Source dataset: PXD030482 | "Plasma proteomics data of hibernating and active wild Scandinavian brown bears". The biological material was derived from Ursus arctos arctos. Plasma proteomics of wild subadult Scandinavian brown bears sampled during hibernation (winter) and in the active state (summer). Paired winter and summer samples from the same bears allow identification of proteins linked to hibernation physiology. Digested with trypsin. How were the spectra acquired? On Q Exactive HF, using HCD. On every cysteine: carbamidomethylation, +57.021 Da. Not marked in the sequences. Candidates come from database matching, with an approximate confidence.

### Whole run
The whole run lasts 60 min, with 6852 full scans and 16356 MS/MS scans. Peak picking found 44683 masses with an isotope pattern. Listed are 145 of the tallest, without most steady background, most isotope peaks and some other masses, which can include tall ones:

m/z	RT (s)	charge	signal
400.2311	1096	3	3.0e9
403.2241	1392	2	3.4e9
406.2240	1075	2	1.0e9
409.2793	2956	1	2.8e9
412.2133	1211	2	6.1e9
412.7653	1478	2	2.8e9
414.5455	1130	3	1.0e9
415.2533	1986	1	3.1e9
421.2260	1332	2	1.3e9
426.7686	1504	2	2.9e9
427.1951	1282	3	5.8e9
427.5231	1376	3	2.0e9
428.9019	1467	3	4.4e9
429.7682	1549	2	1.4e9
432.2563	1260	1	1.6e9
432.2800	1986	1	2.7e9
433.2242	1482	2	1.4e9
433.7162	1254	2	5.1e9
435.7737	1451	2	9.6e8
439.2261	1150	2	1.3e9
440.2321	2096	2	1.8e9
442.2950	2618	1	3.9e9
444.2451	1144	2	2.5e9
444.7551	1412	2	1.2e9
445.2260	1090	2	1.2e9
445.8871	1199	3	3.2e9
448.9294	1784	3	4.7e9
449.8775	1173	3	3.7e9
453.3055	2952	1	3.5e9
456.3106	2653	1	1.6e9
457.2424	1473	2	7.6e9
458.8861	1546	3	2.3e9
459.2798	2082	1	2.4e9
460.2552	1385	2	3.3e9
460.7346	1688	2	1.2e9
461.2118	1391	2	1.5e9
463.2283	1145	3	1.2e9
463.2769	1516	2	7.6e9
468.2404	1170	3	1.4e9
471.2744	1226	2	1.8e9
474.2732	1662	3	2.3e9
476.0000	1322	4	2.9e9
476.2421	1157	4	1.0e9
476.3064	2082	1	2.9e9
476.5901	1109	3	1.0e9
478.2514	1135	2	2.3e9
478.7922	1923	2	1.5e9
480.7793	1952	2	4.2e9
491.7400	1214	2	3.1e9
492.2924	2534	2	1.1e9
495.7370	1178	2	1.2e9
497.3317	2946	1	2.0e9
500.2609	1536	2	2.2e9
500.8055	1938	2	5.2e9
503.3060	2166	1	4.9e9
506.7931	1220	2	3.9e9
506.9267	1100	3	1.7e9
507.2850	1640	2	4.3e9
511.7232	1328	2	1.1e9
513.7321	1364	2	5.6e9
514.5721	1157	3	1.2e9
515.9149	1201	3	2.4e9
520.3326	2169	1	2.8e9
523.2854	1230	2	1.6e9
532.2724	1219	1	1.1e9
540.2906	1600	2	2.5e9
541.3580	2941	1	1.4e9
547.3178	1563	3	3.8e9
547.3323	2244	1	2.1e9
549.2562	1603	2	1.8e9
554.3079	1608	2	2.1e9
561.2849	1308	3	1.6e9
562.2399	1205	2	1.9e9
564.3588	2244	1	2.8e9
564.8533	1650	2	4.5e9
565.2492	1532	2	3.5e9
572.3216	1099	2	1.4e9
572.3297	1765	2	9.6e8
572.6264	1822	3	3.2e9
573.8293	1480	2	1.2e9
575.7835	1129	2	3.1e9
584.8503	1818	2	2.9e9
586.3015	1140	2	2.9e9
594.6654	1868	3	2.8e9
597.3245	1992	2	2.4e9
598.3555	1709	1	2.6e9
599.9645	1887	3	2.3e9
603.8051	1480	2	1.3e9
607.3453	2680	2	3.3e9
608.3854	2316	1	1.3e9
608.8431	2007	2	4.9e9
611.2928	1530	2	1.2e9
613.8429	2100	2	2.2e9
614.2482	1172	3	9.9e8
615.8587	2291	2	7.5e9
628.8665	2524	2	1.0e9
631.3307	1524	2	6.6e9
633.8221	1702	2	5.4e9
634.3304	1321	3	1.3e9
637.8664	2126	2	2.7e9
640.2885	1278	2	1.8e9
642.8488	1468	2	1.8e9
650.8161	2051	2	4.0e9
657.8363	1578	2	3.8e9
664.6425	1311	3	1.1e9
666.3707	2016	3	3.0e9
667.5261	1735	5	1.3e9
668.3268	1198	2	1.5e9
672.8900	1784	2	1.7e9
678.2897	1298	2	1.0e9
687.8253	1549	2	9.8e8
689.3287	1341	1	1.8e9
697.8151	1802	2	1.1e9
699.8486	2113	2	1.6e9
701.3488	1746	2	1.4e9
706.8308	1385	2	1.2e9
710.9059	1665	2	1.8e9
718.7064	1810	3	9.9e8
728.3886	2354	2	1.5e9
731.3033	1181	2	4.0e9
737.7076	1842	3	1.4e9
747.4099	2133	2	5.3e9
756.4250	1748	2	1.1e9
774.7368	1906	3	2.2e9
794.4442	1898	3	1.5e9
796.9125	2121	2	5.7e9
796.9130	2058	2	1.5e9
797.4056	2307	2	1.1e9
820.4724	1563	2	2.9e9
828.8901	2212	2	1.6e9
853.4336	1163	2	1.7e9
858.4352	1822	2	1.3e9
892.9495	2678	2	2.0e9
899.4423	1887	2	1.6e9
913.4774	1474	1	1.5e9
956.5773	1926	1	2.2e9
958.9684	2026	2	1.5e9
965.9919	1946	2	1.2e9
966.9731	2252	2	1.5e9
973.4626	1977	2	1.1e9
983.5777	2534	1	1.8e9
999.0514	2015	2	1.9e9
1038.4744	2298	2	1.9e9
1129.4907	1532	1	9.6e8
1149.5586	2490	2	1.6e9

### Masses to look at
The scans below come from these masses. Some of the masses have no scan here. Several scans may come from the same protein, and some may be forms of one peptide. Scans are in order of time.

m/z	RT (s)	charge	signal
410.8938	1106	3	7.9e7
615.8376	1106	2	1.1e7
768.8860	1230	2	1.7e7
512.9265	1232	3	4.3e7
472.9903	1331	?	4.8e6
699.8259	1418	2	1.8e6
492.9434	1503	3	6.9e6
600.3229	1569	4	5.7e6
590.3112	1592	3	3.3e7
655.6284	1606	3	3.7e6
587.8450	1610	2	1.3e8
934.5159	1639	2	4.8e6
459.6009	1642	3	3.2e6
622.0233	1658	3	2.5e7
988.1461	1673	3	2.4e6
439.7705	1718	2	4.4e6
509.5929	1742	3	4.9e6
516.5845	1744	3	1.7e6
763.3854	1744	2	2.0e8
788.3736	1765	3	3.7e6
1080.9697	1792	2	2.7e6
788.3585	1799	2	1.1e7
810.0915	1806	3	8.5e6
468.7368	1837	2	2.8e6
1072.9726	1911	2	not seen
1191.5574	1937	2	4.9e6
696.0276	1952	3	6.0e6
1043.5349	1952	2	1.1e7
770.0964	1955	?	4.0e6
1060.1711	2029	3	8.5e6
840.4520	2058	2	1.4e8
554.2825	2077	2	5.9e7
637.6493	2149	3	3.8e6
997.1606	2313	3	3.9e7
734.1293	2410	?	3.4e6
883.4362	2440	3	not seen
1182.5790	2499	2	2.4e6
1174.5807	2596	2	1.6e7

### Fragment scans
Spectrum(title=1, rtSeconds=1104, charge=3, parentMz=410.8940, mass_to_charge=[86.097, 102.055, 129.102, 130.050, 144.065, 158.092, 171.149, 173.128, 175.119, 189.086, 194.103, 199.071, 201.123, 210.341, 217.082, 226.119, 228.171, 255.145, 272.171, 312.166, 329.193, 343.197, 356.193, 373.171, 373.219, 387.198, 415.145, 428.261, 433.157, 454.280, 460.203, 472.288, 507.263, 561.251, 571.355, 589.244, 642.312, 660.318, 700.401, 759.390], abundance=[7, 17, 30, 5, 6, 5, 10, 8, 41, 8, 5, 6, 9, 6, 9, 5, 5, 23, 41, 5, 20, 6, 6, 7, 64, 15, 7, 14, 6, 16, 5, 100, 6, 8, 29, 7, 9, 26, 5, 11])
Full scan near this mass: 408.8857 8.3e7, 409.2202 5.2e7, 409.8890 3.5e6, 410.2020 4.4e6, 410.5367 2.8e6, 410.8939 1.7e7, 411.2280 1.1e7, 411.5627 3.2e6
Rank 1: VKDTSEVVTPR (very likely, 95%)
Annotated peaks:
Imm-E	102.055
y1-NH3+	158.092
internal-VT-CO	173.128
y1+	175.119
internal-TS	189.086
internal-DT-H2O	199.071
internal-VT	201.123
internal-DT	217.082
b2+	228.171
y2-NH3+	255.145
y2+	272.171
b3+	343.197
y3-NH3+	356.193
y3+	373.219
internal-DTSE	433.157
y4-H2O+	454.280
y4+	472.288
y5+	571.355
b6-H2O+	642.312
b6+	660.318
y6+	700.401
b7+	759.390

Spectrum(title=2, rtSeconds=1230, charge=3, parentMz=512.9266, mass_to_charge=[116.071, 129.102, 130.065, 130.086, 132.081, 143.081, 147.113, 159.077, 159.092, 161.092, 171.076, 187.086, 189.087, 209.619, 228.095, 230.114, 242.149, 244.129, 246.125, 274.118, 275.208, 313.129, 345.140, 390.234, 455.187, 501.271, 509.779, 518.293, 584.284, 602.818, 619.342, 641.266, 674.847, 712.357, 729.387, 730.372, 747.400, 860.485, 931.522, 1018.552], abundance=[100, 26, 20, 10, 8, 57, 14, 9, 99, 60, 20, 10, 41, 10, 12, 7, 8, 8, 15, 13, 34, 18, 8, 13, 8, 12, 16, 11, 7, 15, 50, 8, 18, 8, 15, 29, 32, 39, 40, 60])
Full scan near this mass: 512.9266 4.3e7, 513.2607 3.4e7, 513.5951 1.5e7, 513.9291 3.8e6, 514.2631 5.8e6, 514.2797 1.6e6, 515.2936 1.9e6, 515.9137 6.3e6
Rank 1: STGSWSALQTQDKK (near certain, 99%)
Annotated peaks:
y1-H2O+	129.102
y1-NH3+	130.086
y1+	147.113
internal-TG	159.077
Imm-W	159.092
a2+	161.092
b2-H2O+	171.076
b2+	189.087
b3-H2O+	228.095
internal-QT	230.114
internal-LQ	242.149
internal-DK	244.129
internal-SW-CO	246.125
internal-SW	274.118
y2+	275.208
internal-TQD	345.140
y3+	390.234
y4-NH3+	501.271
y9++	509.779
y4+	518.293
y10++	602.818
y5+	619.342
y12++	674.847
y6-H2O+	729.387
y6-NH3+	730.372
y6+	747.400
y7+	860.485
y8+	931.522
y9+	1018.552

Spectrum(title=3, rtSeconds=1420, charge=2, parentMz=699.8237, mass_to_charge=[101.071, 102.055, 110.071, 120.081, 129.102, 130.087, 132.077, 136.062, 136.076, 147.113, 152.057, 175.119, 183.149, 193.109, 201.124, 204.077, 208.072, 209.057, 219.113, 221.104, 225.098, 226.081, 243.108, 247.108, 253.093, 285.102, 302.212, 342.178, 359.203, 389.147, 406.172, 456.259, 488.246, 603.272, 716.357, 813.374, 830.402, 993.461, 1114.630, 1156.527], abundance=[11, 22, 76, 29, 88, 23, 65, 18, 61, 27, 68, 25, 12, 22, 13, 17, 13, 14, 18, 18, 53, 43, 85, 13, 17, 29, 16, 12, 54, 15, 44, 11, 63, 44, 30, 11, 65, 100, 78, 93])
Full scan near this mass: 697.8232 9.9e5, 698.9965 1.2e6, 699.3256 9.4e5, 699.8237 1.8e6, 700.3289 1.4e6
Rank 1: NQYYNIDEPSR (very likely, 90%)
Annotated peaks:
Imm-Q	101.071
Imm-E	102.055
Imm-Y	136.076
y1+	175.119
b2-H2O+	225.098
b2-NH3+	226.081
b2+	243.108
y3-NH3+	342.178
y3+	359.203
b3-NH3+	389.147
b3+	406.172
y4+	488.246
y5+	603.272
y6+	716.357
y7-NH3+	813.374
y7+	830.402
y8+	993.461
y9+	1156.527

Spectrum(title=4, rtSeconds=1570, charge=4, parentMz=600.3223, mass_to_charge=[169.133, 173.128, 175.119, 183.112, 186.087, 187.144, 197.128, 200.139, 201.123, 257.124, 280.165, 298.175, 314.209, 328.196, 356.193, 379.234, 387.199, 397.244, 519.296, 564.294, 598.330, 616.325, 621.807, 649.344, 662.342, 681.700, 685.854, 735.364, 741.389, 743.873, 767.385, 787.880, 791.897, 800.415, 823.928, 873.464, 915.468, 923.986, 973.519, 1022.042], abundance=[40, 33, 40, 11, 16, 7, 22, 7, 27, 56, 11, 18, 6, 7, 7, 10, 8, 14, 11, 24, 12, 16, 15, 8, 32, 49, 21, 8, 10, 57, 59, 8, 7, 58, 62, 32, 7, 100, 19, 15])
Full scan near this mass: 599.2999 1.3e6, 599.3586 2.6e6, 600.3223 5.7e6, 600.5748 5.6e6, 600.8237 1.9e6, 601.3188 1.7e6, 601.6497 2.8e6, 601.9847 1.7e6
Rank 1: AGQVPVTVIYKDTERPSGIPDR (near certain, 99%)
Annotated peaks:
internal-VP-CO	169.133
internal-VT-CO	173.128
y1+	175.119
internal-VT-H2O	183.112
internal-GQ	186.087
internal-VP	197.128
internal-VT	201.123
b3+	257.124
internal-PVT-H2O	280.165
internal-PVT	298.175
internal-TVI	314.209
a4+	328.196
b4+	356.193
y3+	387.199
internal-VPVT	397.244
y10++	564.294
y16+++	616.325
y11++	621.807
y17+++	649.344
y18+++	681.700
y12++	685.854
y7+	741.389
y13++	767.385
y14++	823.928
y15++	873.464
y16-NH3++	915.468
y16++	923.986
y17++	973.519
y18++	1022.042

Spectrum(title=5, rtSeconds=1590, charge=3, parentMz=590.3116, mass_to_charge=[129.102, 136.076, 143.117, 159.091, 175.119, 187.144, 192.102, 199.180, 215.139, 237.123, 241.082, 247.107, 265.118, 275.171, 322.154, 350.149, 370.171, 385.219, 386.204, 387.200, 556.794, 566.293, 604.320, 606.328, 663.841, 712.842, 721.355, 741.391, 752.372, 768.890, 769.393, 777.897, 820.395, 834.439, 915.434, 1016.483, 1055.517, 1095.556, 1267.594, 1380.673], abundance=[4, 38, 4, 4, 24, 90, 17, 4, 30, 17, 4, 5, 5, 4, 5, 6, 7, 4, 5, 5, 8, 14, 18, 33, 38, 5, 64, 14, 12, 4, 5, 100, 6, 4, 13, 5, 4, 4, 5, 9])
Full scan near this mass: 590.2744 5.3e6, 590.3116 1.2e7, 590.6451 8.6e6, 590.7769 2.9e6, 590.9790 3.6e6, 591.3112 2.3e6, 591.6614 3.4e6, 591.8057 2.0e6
Rank 1: TLIDDVNTRPSGIPDR (likely, 75%)
Annotated peaks:
y1+	175.119
a2+	187.144
b2+	215.139
y3-NH3+	370.171
y3+	387.200
y10++	556.794
y11++	606.328
y12++	663.841
y13-NH3++	712.842
y13++	721.355
y7+	741.391
y14-H2O++	768.890
y14-H2O++ 13C	769.393
y14++	777.897
y15++	834.439
y10-NH3+	1095.556

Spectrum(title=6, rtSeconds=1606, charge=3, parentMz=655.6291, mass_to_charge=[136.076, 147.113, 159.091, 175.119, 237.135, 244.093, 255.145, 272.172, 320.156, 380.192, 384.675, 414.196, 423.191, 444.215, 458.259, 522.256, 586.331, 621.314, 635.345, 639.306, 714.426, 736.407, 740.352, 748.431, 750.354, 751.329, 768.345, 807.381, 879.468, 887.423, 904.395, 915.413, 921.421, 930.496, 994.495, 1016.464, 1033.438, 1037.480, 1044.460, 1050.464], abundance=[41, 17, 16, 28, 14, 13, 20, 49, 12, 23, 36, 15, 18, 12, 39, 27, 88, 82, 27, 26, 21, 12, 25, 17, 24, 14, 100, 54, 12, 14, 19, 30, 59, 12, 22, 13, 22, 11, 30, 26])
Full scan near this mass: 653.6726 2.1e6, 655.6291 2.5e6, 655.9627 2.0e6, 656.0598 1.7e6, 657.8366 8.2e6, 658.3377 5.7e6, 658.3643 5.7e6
Rank 1: CPRPQEFENGEYWPR (near certain, 99%)
Annotated peaks:
Imm-Y	136.076
Imm-W	159.091
y1+	175.119
internal-EN	244.093
y2-NH3+	255.145
y2+	272.172
b5++	320.156
b6++	384.675
b3+	414.196
y4+	621.314
b5+	639.306
a6+	740.352
y5+	750.354
b6-NH3+	751.329
b6+	768.345
y6+	807.381
a7+	887.423
y7-NH3+	904.395
b7+	915.413
y7+	921.421
a8+	1016.464
y8-NH3+	1033.438
b8+	1044.460
y8+	1050.464

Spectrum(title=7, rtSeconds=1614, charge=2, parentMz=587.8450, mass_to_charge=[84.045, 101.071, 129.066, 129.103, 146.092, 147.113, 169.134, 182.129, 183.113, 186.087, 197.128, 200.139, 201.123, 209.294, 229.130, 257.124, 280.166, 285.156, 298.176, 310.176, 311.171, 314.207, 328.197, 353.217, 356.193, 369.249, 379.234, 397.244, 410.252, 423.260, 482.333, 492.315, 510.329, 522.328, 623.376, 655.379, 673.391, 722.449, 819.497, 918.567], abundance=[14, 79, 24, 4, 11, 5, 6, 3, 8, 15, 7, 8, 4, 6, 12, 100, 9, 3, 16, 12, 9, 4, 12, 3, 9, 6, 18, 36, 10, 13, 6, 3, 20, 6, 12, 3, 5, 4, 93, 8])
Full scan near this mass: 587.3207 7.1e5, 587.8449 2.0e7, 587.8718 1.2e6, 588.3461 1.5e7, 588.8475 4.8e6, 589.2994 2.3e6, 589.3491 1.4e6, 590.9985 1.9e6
Relative to scan 4, this peptide measures about 1223.58 Da lighter. Recurring here: that scan's b3+ and b4+. Moved by the same mass, divided by the ion's charge: scan 4's y18++ to 410.252 (y7++ here).
Rank 1: AGQVPVTVIYK (near certain, 99%)
Annotated peaks:
Imm-Q-NH3	84.045
a2+	101.071
b2+	129.066
y1-H2O+	129.103
y1+	147.113
internal-VP-CO	169.134
internal-VT-H2O	183.113
internal-GQ	186.087
internal-VP	197.128
internal-VT	201.123
a3+	229.130
b3+	257.124
internal-PVT-H2O	280.166
internal-GQV	285.156
internal-PVT	298.176
y2+	310.176
internal-TVI	314.207
a4+	328.197
b4+	356.193
internal-VPVT	397.244
y7++	410.252
y3+	423.260
internal-PVTVI	510.329
y4+	522.328
y5+	623.376
internal-PVTVIY	673.391
y6+	722.449
y7+	819.497
y8+	918.567

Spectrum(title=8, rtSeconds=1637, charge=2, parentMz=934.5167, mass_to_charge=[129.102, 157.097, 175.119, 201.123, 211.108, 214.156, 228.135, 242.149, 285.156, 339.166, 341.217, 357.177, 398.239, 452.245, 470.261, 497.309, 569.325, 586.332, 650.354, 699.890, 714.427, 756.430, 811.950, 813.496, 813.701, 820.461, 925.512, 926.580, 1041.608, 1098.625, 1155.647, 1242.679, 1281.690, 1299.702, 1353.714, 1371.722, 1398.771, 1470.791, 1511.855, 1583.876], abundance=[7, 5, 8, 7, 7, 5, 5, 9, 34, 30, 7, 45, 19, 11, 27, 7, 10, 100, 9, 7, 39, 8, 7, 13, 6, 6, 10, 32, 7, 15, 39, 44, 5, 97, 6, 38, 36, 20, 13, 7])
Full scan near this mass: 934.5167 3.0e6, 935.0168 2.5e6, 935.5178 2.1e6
Rank 1: EVQLVGSGGDLVKPGGSLR (likely, 75%)
Annotated peaks:
internal-VG-CO	129.102
internal-VG	157.097
y1+	175.119
a2+	201.123
b2-H2O+	211.108
internal-QL-CO	214.156
internal-VQ	228.135
internal-QL	242.149
b3-H2O+	339.166
internal-VQL	341.217
b3+	357.177
internal-QLVG	398.239
b4+	470.261
b5+	569.325
y6+	586.332
y14++	650.354
y15++	699.890
y7+	714.427
y16++	756.430
y17-NH3++	811.950
y8+	813.496
y17++	820.461
precursor-H2O++	925.512
y9+	926.580
y10+	1041.608
y11+	1098.625
y12+	1155.647
y13+	1242.679
y14-H2O+	1281.690
y14+	1299.702
y15+	1398.771
y16+	1511.855

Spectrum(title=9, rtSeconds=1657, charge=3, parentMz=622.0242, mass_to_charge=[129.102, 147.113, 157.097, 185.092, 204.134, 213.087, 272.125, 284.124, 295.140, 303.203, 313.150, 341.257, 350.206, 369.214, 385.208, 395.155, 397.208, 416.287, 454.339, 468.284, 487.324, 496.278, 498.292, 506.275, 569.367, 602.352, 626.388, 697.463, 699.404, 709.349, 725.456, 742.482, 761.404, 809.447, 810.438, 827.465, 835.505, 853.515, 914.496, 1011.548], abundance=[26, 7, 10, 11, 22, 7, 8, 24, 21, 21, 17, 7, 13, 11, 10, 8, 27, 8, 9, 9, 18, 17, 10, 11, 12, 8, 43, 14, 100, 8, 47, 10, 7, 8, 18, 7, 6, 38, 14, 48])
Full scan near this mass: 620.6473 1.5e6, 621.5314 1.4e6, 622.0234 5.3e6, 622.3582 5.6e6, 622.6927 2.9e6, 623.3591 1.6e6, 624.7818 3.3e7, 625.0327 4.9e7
Rank 1: KVLLDGVQPSQPDALVGK (likely, 75%)
Annotated peaks:
y1-H2O+	129.102
y1+	147.113
internal-GV	157.097
internal-PS	185.092
y2+	204.134
internal-PD	213.087
internal-DGV	272.125
internal-PDA	284.124
internal-QPS-H2O	295.140
y3+	303.203
internal-QPS	313.150
b3+	341.257
y7++	350.206
internal-LDGV	385.208
internal-PDAL	397.208
y4+	416.287
b4+	454.339
y5+	487.324
internal-PDALV	496.278
y10++	506.275
b5+	569.367
y6+	602.352
b6+	626.388
a7+	697.463
y7+	699.404
b7+	725.456
y8-H2O+	809.447
y8-NH3+	810.438
y8+	827.465
b8-H2O+	835.505
b8+	853.515
y9+	914.496
y10+	1011.548

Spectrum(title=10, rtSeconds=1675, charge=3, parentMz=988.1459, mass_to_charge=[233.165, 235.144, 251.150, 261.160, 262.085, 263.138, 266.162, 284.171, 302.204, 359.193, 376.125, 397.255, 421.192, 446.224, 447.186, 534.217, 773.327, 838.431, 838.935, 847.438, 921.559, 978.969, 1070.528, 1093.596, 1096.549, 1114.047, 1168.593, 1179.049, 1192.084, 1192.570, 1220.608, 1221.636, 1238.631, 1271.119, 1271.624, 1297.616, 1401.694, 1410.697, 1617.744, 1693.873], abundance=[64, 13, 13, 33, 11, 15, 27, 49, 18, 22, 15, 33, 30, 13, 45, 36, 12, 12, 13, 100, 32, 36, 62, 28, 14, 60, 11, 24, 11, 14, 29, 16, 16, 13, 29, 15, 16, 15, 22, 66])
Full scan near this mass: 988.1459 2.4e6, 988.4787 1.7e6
Rank 1: FLCTGGVSPYADPNTCKGDSGGPLIIHK isolated at M+1 (very likely, 90%)
Annotated peaks:
a2+	233.165
internal-IH	251.150
b2+	261.160
internal-CT	262.085
y2-H2O+	266.162
y2+	284.171
internal-NTC	376.125
y3+	397.255
b3+	421.192
internal-PYAD	447.186
y16-H2O++	838.431
y16-NH3++	838.935
y16++	847.438
y9+	921.559
y20++	1070.528
y11+	1093.596
y21++	1114.047
y23++	1192.084
y24++	1220.608
y25++	1271.119
y25++ 13C	1271.624
y16+	1693.873

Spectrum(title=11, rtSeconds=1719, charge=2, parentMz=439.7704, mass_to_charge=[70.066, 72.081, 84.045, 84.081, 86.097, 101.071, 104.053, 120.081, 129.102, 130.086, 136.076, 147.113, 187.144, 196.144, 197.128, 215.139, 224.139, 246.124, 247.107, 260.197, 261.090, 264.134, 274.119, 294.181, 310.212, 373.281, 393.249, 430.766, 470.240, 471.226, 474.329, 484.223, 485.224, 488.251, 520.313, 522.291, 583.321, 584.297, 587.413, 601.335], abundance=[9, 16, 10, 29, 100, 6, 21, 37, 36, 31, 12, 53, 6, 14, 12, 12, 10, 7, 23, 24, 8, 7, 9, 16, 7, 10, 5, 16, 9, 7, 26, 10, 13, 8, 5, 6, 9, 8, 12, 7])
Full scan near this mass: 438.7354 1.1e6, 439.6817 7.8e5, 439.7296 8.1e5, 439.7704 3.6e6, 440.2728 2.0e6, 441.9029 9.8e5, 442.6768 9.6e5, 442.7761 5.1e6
Rank 1: QYITLLK (near certain, 99%)
Annotated peaks:
Imm-Q-NH3	84.045
Imm-K-NH3	84.081
Imm-L/I	86.097
a1+	101.071
y1-H2O+	129.102
y1-NH3+	130.086
Imm-Y	136.076
y1+	147.113
internal-IT-CO	187.144
internal-IT-H2O	197.128
internal-IT	215.139
y2+	260.197
a2+	264.134
b2-H2O+	274.119
y3+	373.281
precursor-H2O++	430.766
y4+	474.329
b4-H2O+	488.251
y5+	587.413
b5-H2O+	601.335

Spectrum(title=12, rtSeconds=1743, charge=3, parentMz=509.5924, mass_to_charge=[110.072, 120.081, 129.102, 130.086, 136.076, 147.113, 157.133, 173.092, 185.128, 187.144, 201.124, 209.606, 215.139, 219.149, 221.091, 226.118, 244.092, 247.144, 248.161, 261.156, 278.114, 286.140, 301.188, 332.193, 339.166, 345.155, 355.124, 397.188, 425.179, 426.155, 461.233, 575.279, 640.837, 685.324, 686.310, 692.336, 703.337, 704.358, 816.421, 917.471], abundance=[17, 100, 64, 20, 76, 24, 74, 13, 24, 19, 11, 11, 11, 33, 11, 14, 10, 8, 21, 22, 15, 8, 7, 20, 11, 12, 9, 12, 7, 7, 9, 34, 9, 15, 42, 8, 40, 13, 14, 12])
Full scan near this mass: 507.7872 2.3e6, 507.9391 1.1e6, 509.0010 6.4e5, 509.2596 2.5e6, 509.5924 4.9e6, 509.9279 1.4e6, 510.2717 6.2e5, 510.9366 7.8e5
Rank 1: ALYGGFTIQNEANK isolated at M+1 (near certain, 99%)
Annotated peaks:
Imm-F	120.081
y1-H2O+	129.102
y1-NH3+	130.086
Imm-Y	136.076
y1+	147.113
a2+	157.133
b2+	185.128
internal-TI-CO	187.144
internal-TI	215.139
internal-YG	221.091
internal-NE	244.092
y2+	261.156
internal-YGG	278.114
y3+	332.193
internal-YGGF	425.179
y4+	461.233
y5+	575.279
y6-H2O+	685.324
y6-NH3+	686.310
b7-H2O+	692.336
y6+	703.337
y7+	816.421
y8+	917.471

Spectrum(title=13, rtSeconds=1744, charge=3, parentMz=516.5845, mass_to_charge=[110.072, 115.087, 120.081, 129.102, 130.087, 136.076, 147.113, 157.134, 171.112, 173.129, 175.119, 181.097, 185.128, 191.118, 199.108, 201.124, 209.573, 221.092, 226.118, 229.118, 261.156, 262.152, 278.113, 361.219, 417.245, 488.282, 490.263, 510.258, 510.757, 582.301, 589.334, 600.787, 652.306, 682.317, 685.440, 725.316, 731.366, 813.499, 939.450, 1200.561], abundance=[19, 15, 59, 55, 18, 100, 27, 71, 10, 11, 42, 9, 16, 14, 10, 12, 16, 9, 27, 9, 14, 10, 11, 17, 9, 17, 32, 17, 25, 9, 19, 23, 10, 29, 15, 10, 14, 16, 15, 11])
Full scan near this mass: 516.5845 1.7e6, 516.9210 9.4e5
Rank 1: ALYGGFTIQNEANK plus a sodium ion in place of a proton (+21.982 Da), site not determined (toss-up, 40%)
Annotated peaks:
Imm-F	120.081
y1-H2O+	129.102
y1-NH3+	130.087
Imm-Y	136.076
y1+	147.113
a2+	157.134
b2+	185.128
internal-YG	221.092
y2+	261.156
internal-YGG	278.113
internal-FTIQ	490.263
y11++	600.787
y12++	682.317
y6+	725.316
y8+	939.450
y11+	1200.561

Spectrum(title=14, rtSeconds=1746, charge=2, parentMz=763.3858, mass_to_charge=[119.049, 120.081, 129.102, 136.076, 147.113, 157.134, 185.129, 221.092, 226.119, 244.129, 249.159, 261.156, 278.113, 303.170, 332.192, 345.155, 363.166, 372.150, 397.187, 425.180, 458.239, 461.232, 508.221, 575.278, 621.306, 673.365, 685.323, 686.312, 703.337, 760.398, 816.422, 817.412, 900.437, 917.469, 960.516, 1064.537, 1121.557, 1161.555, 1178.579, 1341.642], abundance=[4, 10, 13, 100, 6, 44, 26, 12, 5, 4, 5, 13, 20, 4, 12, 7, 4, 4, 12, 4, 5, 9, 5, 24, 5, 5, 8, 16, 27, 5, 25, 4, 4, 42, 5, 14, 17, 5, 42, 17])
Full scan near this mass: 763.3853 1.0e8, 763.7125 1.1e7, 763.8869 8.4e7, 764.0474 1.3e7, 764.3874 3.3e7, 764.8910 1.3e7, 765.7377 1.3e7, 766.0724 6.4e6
Rank 1: ALYGGFTIQNEANK (near certain, 99%)
Annotated peaks:
Imm-F	120.081
y1-H2O+	129.102
Imm-Y	136.076
y1+	147.113
a2+	157.134
b2+	185.129
internal-YG	221.092
y2-NH3+	244.129
y2+	261.156
internal-YGG	278.113
y3+	332.192
internal-GGFT	363.166
internal-QNE	372.150
internal-YGGF	425.180
y4+	461.232
y5+	575.278
y6-H2O+	685.323
y6-NH3+	686.312
y6+	703.337
y7+	816.422
y8-NH3+	900.437
y8+	917.469
y9+	1064.537
y10+	1121.557
y11-NH3+	1161.555
y11+	1178.579
y12+	1341.642

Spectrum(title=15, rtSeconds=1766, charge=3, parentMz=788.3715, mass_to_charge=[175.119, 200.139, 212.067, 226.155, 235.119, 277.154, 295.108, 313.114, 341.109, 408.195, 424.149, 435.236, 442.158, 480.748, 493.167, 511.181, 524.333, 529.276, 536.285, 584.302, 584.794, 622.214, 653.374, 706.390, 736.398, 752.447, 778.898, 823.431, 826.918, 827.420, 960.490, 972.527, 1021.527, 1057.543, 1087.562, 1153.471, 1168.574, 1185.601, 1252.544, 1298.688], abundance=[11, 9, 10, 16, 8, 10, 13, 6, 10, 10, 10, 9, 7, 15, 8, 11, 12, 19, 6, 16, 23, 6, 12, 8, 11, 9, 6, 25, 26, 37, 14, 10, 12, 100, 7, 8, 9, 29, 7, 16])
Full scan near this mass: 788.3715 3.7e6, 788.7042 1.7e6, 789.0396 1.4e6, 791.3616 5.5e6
Rank 1: N(-nh3)GGETSEMYLIQPHSSITPYR (likely, 70%)
Annotated peaks:
y1+	175.119
b3+	212.067
internal-PH	235.119
internal-YL	277.154
a4+	313.114
b4+	341.109
internal-MYL	408.195
b5-H2O+	424.149
y3+	435.236
b5+	442.158
y8++	480.748
b6-H2O+	511.181
y9++	529.276
y4+	536.285
y10-H2O++	584.302
y10-NH3++	584.794
y12++	706.390
y6+	736.398
y7+	823.431
y8+	960.490
y9+	1057.543
y10-NH3+	1168.574
y10+	1185.601
y11+	1298.688

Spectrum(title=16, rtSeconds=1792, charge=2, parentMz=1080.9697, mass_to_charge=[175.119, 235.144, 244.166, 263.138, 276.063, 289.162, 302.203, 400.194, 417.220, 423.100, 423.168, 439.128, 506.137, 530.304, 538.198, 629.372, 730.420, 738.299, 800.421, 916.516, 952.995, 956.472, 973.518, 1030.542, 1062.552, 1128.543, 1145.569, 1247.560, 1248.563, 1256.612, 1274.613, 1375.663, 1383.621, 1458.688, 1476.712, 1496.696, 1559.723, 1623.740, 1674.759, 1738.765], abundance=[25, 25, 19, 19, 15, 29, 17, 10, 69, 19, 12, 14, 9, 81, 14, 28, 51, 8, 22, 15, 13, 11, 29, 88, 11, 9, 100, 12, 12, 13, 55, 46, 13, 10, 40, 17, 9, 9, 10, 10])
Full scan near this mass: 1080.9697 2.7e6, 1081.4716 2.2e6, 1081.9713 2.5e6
Rank 1: VYCDM(ox)TTEN(deam)GGWTVIQNR (near certain, 99%)
Annotated peaks:
y1+	175.119
a2+	235.144
b2+	263.138
internal-CD	276.063
y2+	289.162
y3-NH3+	400.194
y3+	417.220
internal-CDM(ox)	423.100
b3+	423.168
internal-YCD	439.128
y4+	530.304
b4+	538.198
y5+	629.372
y6+	730.420
y8+	973.518
y9+	1030.542
y10-NH3+	1128.543
y10+	1145.569
y11-H2O+	1256.612
y11+	1274.613
y12+	1375.663
y13-H2O+	1458.688
y13+	1476.712
y14+	1623.740
y15+	1738.765

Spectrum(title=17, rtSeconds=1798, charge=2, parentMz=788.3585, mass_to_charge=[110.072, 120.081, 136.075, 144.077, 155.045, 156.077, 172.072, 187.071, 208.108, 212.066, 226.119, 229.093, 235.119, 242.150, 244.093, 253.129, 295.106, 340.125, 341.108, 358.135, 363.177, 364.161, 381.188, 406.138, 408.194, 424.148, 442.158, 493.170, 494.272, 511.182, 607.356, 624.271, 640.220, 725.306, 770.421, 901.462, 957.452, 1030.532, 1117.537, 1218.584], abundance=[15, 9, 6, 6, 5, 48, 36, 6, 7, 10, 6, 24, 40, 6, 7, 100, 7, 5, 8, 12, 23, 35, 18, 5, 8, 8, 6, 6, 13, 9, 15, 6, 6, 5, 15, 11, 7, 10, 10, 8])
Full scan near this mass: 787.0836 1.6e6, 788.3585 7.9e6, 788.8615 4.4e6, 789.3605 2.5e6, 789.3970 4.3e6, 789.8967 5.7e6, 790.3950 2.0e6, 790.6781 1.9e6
Rank 1: NGGETSEMYLIQPH (near certain, 99%)
Annotated peaks:
Imm-H	110.072
Imm-Y	136.075
a2+	144.077
b2-NH3+	155.045
y1+	156.077
b2+	172.072
internal-GE	187.071
b3-NH3+	212.066
internal-QP	226.119
b3+	229.093
y2-H2O+	235.119
internal-IQ	242.150
internal-GGE	244.093
y2+	253.129
b4-H2O+	340.125
b4-NH3+	341.108
b4+	358.135
y3-H2O+	363.177
y3-NH3+	364.161
y3+	381.188
internal-MYL	408.194
b5-NH3+	442.158
y4+	494.272
internal-SEMY	511.182
y5+	607.356
y6+	770.421
y7+	901.462
y9+	1117.537
y10+	1218.584

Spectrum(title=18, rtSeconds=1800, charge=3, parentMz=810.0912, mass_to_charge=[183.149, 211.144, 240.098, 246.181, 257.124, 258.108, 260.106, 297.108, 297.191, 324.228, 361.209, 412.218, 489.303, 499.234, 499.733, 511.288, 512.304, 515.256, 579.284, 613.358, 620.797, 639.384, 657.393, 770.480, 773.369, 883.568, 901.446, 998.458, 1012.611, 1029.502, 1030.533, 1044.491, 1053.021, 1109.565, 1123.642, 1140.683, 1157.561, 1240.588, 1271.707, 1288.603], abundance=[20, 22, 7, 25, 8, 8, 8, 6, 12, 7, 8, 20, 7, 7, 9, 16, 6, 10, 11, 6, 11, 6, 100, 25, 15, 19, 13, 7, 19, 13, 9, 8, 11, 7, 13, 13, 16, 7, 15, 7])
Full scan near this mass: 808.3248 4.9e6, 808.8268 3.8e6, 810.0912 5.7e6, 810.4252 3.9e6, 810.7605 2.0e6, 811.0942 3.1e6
Rank 1: LPLSTTCQQQMQELLPAKDVK (very likely, 95%); or PLLSTTCQQQMQELLPAKDVK (long shot, 5%)
Annotated peaks, assuming the first:
a2+	183.149
b2+	211.144
internal-QE-H2O	240.098
y2+	246.181
internal-QQ	257.124
internal-QE	258.108
internal-QM	260.106
internal-PAK	297.191
b3+	324.228
y3+	361.209
internal-PAKD	412.218
y4+	489.303
internal-PAKDV	511.288
b5+	512.304
b6+	613.358
y6-H2O+	639.384
y6+	657.393
y7+	770.480
y8+	883.568
b8+	901.446
y9+	1012.611
b9+	1029.502
y18++	1053.021
y19++	1109.565
y10-NH3+	1123.642
b10+	1157.561
y11+	1271.707
b11+	1288.603

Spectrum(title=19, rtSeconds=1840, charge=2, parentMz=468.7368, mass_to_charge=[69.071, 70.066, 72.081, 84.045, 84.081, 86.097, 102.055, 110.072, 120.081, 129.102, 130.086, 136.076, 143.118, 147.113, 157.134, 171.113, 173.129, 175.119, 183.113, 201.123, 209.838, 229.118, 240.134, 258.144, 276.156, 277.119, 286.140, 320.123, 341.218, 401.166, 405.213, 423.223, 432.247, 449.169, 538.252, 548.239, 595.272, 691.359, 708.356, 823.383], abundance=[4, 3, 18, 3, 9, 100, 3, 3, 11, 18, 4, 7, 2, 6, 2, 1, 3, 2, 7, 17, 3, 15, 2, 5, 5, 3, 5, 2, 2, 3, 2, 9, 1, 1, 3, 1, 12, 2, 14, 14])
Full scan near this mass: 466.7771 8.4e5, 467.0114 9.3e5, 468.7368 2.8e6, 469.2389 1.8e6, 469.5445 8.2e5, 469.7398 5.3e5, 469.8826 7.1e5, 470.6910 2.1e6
Rank 1: IDLGDFEK (near certain, 99%)
Annotated peaks:
Imm-E-H2O	84.045
Imm-K-NH3	84.081
Imm-L/I	86.097
Imm-E	102.055
Imm-F	120.081
y1-H2O+	129.102
y1-NH3+	130.086
internal-LG-CO	143.118
y1+	147.113
internal-LG	171.113
a2+	201.123
b2+	229.118
y2-H2O+	258.144
y2+	276.156
internal-FE	277.119
internal-DLG	286.140
internal-GDF	320.123
internal-DLGD	401.166
y3-H2O+	405.213
y3+	423.223
internal-GDFE	449.169
y4+	538.252
y5+	595.272
y6+	708.356
y7+	823.383

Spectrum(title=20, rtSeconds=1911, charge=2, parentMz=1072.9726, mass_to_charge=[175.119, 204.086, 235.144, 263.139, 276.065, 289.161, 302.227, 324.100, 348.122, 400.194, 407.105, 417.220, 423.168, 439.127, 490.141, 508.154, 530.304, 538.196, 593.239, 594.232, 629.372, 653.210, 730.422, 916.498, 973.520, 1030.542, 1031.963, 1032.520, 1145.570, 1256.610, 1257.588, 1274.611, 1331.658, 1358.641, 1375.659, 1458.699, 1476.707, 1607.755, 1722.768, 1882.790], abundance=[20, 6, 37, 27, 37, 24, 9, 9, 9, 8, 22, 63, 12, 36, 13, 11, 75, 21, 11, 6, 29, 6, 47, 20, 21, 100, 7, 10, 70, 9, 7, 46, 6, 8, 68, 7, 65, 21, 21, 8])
Relative to scan 16, the neutral mass is about 15.99 Da lighter. The peaks in common include scan 16's y5+, y6+, y8+, y9+, y10+, y11+, y12+ and y13+. Shifted by that mass: that scan's y14+ to 1607.755, y15+ to 1722.768.
Rank 1: VYCDMTTEN(deam)GGWTVIQNR (near certain, 99%)
Annotated peaks:
y1+	175.119
a2+	235.144
b2+	263.139
internal-CD	276.065
y2+	289.161
internal-YC	324.100
internal-DMT	348.122
y3-NH3+	400.194
internal-CDM	407.105
y3+	417.220
b3+	423.168
internal-YCD	439.127
internal-CDMT	508.154
y4+	530.304
b4+	538.196
y5+	629.372
y6+	730.422
y7+	916.498
y8+	973.520
y9+	1030.542
y10+	1145.570
y11-H2O+	1256.610
y11-NH3+	1257.588
y11+	1274.611
y12-NH3+	1358.641
y12+	1375.659
y13-H2O+	1458.699
y13+	1476.707
y14+	1607.755
y15+	1722.768
y16+	1882.790

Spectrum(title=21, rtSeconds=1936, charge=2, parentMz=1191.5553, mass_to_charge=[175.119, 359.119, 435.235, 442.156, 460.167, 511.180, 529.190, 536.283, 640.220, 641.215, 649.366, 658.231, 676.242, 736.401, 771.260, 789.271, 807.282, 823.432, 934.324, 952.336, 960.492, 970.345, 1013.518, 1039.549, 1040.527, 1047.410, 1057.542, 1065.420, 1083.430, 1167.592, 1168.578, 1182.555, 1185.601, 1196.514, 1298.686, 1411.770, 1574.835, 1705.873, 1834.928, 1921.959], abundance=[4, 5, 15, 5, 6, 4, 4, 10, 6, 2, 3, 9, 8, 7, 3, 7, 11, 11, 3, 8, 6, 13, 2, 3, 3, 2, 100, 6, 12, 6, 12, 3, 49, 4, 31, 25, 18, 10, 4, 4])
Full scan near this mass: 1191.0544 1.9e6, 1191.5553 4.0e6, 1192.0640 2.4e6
Rank 1: N(deam)GGETSEMYLIQPHSSITPYR isolated at M+1 (very likely, 90%)
Annotated peaks:
y1+	175.119
b4+	359.119
y3+	435.235
b5-H2O+	442.156
b5+	460.167
b6-H2O+	529.190
y4+	536.283
y5+	649.366
b7-H2O+	658.231
b7+	676.242
y6+	736.401
b8-H2O+	789.271
b8+	807.282
y7+	823.432
b9-H2O+	952.336
y8+	960.492
b9+	970.345
y9+	1057.542
b10-H2O+	1065.420
b10+	1083.430
y10-H2O+	1167.592
y10-NH3+	1168.578
precursor-NH3++	1182.555
y10+	1185.601
b11+	1196.514
y11+	1298.686
y12+	1411.770
y13+	1574.835
y14+	1705.873
y15+	1834.928
y16+	1921.959

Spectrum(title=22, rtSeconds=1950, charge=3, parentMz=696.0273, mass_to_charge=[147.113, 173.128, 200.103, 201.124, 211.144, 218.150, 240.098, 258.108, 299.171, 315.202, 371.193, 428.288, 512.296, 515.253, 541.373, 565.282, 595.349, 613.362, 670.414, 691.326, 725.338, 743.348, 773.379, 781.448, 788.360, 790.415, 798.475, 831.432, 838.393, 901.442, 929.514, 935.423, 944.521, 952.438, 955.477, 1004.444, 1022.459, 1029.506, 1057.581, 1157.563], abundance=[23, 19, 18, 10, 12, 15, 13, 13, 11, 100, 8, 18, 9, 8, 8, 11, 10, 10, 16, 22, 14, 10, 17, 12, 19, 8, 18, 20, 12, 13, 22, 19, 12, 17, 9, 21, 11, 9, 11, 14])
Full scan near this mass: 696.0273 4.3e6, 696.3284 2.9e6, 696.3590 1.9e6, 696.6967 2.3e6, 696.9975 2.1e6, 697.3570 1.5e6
Against scan 18, this peptide measures about 342.19 Da lighter. The peaks in common include scan 18's b2+, b6+, b8+, b9+ and b10+. Moved by the same mass: that scan's y4+ to 147.113 (y1+ here), y6+ to 315.202 (y3+ here), y7+ to 428.288 (y4+ here), y8+ to 541.373 (y5+ here), y9+ to 670.414 (y6+ here).
Rank 1: LPLSTTCQQQMQELLPAK (near certain, 99%)
Annotated peaks:
y1+	147.113
y2-NH3+	201.124
b2+	211.144
y2+	218.150
internal-QE-H2O	240.098
internal-QE	258.108
y3+	315.202
internal-QEL	371.193
y4+	428.288
y5+	541.373
b6-H2O+	595.349
b6+	613.362
y6+	670.414
y7-NH3+	781.448
y7+	798.475
b8+	901.442
y8+	929.514
b9+	1029.506
y9+	1057.581
b10+	1157.563
Probable second peptide in the scan: SLYHSEAFSINFGDTEAAK, 3+, precursor 696.33. Ions: y7+ 691.326, b7+ 788.360, y8+ 838.393, b8+ 935.423, y9+ 952.438, b9+ 1022.459

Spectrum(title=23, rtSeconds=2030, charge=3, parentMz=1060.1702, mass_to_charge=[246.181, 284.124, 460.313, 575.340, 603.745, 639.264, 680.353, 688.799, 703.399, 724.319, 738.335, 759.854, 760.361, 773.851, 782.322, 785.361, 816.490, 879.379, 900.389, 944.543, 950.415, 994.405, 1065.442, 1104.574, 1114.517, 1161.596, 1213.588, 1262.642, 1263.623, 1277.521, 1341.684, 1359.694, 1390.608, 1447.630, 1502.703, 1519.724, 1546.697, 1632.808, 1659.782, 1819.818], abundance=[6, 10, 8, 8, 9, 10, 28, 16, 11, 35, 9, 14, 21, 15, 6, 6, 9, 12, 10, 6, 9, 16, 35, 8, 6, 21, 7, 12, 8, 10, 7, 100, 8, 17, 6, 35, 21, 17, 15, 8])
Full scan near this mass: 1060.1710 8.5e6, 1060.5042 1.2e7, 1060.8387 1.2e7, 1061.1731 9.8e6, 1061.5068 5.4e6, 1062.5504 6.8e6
Rank 1: APDAGGCLHADPDLGVLCPTGCQLQDTLVK (near certain, 99%)
Annotated peaks:
y2+	246.181
b3+	284.124
y4+	460.313
y5+	575.340
b13++	639.264
y12++	680.353
y6+	703.399
b15++	724.319
y13++	760.361
b16++	773.851
y7+	816.490
b9+	879.379
y8+	944.543
b10+	950.415
b11+	1065.442
y9+	1104.574
y10+	1161.596
y11+	1262.642
b13+	1277.521
y12-H2O+	1341.684
y12+	1359.694
b14+	1390.608
b15+	1447.630
y13-NH3+	1502.703
y13+	1519.724
b16+	1546.697
y14+	1632.808
b17+	1659.782
b18+	1819.818

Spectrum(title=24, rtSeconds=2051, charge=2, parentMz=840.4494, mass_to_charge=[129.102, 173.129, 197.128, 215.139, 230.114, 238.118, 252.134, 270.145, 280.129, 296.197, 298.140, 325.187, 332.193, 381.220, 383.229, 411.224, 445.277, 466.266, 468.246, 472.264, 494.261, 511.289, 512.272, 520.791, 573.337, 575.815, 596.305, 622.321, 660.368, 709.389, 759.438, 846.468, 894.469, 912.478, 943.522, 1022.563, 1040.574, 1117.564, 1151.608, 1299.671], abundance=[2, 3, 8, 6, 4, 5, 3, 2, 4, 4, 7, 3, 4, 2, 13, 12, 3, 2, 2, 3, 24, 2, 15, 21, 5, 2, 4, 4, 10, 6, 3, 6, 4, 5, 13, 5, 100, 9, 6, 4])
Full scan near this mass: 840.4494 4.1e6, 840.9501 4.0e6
Rank 1: not identified

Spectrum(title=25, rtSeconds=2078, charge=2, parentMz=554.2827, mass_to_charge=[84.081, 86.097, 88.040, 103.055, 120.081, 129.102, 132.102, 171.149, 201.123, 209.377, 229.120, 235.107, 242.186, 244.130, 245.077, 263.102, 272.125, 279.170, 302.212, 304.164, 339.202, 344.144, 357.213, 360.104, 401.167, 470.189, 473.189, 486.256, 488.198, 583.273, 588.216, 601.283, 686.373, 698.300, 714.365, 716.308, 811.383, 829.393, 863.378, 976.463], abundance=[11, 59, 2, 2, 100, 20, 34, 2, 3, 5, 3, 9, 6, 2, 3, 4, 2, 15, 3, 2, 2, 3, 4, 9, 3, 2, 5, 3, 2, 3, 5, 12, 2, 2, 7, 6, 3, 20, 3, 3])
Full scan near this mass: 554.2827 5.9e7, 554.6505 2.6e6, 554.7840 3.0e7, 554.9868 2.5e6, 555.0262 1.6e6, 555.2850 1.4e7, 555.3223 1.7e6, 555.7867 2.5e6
Rank 1: LKDEDLDFL (near certain, 99%)
Annotated peaks:
Imm-K-NH3	84.081
Imm-L/I	86.097
Imm-D	88.040
Imm-F	120.081
y1+	132.102
internal-DL-CO	201.123
internal-DL	229.120
internal-DF-CO	235.107
b2+	242.186
internal-KD	244.130
internal-DE	245.077
internal-DF	263.102
y2+	279.170
b3-H2O+	339.202
internal-DLD	344.144
b3+	357.213
internal-DED	360.104
internal-DEDL	473.189
b4+	486.256
internal-KDED	488.198
b5-H2O+	583.273
b5+	601.283
a6+	686.373
b6+	714.365
b7-H2O+	811.383
b7+	829.393
b8+	976.463

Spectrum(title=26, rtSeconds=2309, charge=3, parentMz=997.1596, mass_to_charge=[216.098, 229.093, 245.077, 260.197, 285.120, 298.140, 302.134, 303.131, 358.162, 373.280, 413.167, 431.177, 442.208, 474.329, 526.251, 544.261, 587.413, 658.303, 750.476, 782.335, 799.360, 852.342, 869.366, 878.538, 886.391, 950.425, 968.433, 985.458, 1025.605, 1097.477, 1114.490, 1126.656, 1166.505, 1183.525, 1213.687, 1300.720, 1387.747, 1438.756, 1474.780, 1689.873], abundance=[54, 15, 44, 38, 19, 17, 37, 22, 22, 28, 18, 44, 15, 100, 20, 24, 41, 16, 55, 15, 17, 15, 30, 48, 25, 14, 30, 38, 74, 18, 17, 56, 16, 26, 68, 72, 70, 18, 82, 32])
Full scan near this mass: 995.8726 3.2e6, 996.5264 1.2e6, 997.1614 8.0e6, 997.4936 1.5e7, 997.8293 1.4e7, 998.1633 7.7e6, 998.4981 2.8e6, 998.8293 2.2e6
Relative to scan 11, this peptide measures about 2110.93 Da heavier. The peaks in common include that scan's y2+, y3+, y4+ and y5+.
Rank 1: SVDELNNNVESVSQSSSSTFQYITLLK (near certain, 99%)
Annotated peaks:
internal-SQ	216.098
internal-NN	229.093
internal-DE	245.077
y2+	260.197
internal-SQS-H2O	285.120
b3+	302.134
internal-SQS	303.131
internal-DEL	358.162
y3+	373.280
b4-H2O+	413.167
b4+	431.177
internal-NNNV	442.208
y4+	474.329
b5-H2O+	526.251
b5+	544.261
y5+	587.413
b6+	658.303
y6+	750.476
b8-NH3+	869.366
y7+	878.538
b8+	886.391
b9-NH3+	968.433
b9+	985.458
y8+	1025.605
b10-NH3+	1097.477
y9+	1126.656
b11-H2O+	1183.525
y10+	1213.687
y11+	1300.720
y12+	1387.747
y13+	1474.780
y15+	1689.873

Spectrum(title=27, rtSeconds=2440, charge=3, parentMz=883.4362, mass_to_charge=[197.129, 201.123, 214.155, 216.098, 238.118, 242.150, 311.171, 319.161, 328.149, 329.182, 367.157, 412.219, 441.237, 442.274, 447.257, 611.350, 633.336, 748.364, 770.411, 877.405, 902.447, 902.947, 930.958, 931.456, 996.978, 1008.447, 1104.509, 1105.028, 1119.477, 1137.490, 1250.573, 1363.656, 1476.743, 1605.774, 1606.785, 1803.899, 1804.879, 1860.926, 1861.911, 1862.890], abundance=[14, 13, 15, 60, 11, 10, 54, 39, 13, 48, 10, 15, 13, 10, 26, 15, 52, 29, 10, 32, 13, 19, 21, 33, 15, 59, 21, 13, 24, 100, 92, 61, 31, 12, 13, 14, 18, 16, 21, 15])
Rank 1: ISQLTNMGPTELLIEMEDWKGDK (near certain, 99%)
Annotated peaks:
b2+	201.123
internal-QL-CO	214.155
internal-SQ	216.098
internal-QL	242.150
b3-H2O+	311.171
y3+	319.161
internal-PTE	328.149
b3+	329.182
internal-PTEL	441.237
y4+	447.257
y5+	633.336
y6+	748.364
y7+	877.405
y15++	902.447
y15++ 13C	902.947
y16++	930.958
y16++ 13C	931.456
y8+	1008.447
y9-H2O+	1119.477
y9+	1137.490
y10+	1250.573
y11+	1363.656
y12+	1476.743
y13+	1605.774
y13+ 13C	1606.785
y15+	1803.899

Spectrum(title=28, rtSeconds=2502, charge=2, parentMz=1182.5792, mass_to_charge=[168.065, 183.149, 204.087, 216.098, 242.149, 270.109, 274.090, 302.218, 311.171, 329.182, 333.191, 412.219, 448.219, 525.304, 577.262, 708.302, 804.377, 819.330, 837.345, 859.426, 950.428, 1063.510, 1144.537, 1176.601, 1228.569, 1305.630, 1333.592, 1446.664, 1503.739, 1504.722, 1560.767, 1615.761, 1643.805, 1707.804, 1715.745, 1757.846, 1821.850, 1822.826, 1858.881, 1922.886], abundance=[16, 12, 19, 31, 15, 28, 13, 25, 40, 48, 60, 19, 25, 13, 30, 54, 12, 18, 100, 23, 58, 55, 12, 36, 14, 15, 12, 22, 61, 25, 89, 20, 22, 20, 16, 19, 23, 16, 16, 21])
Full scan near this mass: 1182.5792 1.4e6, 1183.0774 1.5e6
Rank 1: ISQLTNM(ox)GPTELLIEMEDWK (near certain, 99%)
Annotated peaks:
internal-SQ	216.098
internal-QL	242.149
b3-H2O+	311.171
b3+	329.182
y2+	333.191
y3+	448.219
b5-H2O+	525.304
y4+	577.262
y5+	708.302
y6-H2O+	819.330
y6+	837.345
y7+	950.428
y8+	1063.510
y9+	1176.601
y10+	1305.630
y12+	1503.739
y13+	1560.767
y14-CH4SO+	1643.805
y14+	1707.804
y15-CH4SO+	1757.846
y15+	1821.850
y16-CH4SO+	1858.881
y16+	1922.886

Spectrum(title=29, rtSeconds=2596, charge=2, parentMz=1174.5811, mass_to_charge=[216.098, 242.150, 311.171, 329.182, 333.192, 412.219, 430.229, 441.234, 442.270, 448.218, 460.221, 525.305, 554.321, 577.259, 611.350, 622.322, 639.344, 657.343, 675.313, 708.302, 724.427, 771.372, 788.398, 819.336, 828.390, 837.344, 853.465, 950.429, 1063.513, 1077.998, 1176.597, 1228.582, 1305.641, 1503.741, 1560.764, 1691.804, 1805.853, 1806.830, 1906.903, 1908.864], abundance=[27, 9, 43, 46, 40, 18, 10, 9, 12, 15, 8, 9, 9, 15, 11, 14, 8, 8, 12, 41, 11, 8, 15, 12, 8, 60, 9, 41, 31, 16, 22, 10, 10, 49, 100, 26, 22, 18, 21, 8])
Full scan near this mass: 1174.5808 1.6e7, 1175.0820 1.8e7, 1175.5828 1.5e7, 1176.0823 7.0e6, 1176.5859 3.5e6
Relative to scan 28, this peptide measures about 16.00 Da lighter. Shared peaks include scan 28's y5+, y6+, y7+, y8+, y9+, y10+, y12+ and y13+. Shifted by that mass: that scan's y14+ to 1691.804, y15+ to 1805.853, y16+ to 1906.903.
Rank 1: ISQLTNMGPTELLIEMEDWK (near certain, 99%)
Annotated peaks:
internal-SQ	216.098
internal-QL	242.150
b3-H2O+	311.171
b3+	329.182
y2+	333.192
internal-SQLT	430.229
internal-PTEL	441.234
b4+	442.270
y3+	448.218
internal-LTNM	460.221
b5-H2O+	525.305
internal-PTELL	554.321
y4+	577.259
b6-H2O+	639.344
y5+	708.302
b7-NH3+	771.372
b7+	788.398
y6-H2O+	819.336
b8-NH3+	828.390
y6+	837.344
y7+	950.429
y8+	1063.513
y9+	1176.597
y10+	1305.641
y12+	1503.741
y13+	1560.764
y14+	1691.804
y15+	1805.853
y16+	1906.903

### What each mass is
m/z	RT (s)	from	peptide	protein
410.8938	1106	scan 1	VKDTSEVVTPR	CFB
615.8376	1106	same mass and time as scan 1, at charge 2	VKDTSEVVTPR	CFB
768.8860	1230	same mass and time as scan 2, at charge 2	STGSWSALQTQDKK	CFB
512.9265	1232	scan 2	STGSWSALQTQDKK	CFB
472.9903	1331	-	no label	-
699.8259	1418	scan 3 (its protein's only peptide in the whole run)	NQYYNIDEPSR	SMB domain-containing protein (A0A452QQM7) (rests on one peptide)
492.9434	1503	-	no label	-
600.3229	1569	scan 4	AGQVPVTVIYKDTERPSGIPDR	Immunoglobulin V-set domain-containing protein (A0A452QCG7)
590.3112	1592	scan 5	TLIDDVNTRPSGIPDR (uncertain)	-
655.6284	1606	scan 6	CPRPQEFENGEYWPR	CFB
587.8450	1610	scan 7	AGQVPVTVIYK	Immunoglobulin V-set domain-containing protein (A0A452QCG7)
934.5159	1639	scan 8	EVQLVGSGGDLVKPGGSLR (uncertain)	-
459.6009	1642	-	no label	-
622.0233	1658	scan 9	KVLLDGVQPSQPDALVGK (uncertain)	-
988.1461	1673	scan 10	FLCTGGVSPYADPNTCKGDSGGPLIIHK isolated at M+1	CFB
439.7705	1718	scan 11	QYITLLK	FGB
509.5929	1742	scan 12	ALYGGFTIQNEANK isolated at M+1	FGB
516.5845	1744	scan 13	ALYGGFTIQNEANK plus a sodium ion in place of a proton (+21.982 Da), site not determined (only a guess)	FGB, if the peptide is right
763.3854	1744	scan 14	ALYGGFTIQNEANK	FGB
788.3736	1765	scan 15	N(-nh3)GGETSEMYLIQPHSSITPYR (uncertain)	FGB, if the peptide is right
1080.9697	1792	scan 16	VYCDM(ox)TTEN(deam)GGWTVIQNR	FGB
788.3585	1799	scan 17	NGGETSEMYLIQPH	FGB
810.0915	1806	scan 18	LPLSTTCQQQMQELLPAKDVK	CFB
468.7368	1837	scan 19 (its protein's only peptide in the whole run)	IDLGDFEK	FGL1 (rests on one peptide)
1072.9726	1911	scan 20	VYCDMTTEN(deam)GGWTVIQNR	FGB
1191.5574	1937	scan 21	N(deam)GGETSEMYLIQPHSSITPYR isolated at M+1	FGB
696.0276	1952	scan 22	LPLSTTCQQQMQELLPAK	CFB
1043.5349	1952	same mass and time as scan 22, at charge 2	LPLSTTCQQQMQELLPAK	CFB
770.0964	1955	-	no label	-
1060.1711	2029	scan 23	APDAGGCLHADPDLGVLCPTGCQLQDTLVK	FGB
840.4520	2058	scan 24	no label	-
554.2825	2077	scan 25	LKDEDLDFL	CFB
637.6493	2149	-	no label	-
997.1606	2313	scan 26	SVDELNNNVESVSQSSSSTFQYITLLK	FGB
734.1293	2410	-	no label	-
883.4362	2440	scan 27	ISQLTNMGPTELLIEMEDWKGDK	FGB
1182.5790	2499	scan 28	ISQLTNM(ox)GPTELLIEMEDWK	FGB
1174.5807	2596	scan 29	ISQLTNMGPTELLIEMEDWK	FGB

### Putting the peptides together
- Scans 1, 2, 6, 10, 18, 22 and 25: 7 peptides of Complement factor B (CFB, A0A452SH51, Ursus americanus). These scans cover residues 78-91, 103-117, 609-629, 673-711 and 760-768 of its 768 residues.
- Scans 4 and 7: 2 peptides of Immunoglobulin V-set domain-containing protein (A0A452QCG7, Ursus americanus). These scans cover residues 31-52 of its 100 residues.
- Scans 11, 12, 14, 16, 17, 20, 21, 23, 26, 27, 28 and 29: 9 peptides of Fibrinogen beta chain (FGB, A0A8M1FDK5, Ursus maritimus). These scans cover residues 170-199, 207-233, 328-366, 410-432 and 435-448 of its 572 residues. Scans 13 and 15 may belong here too.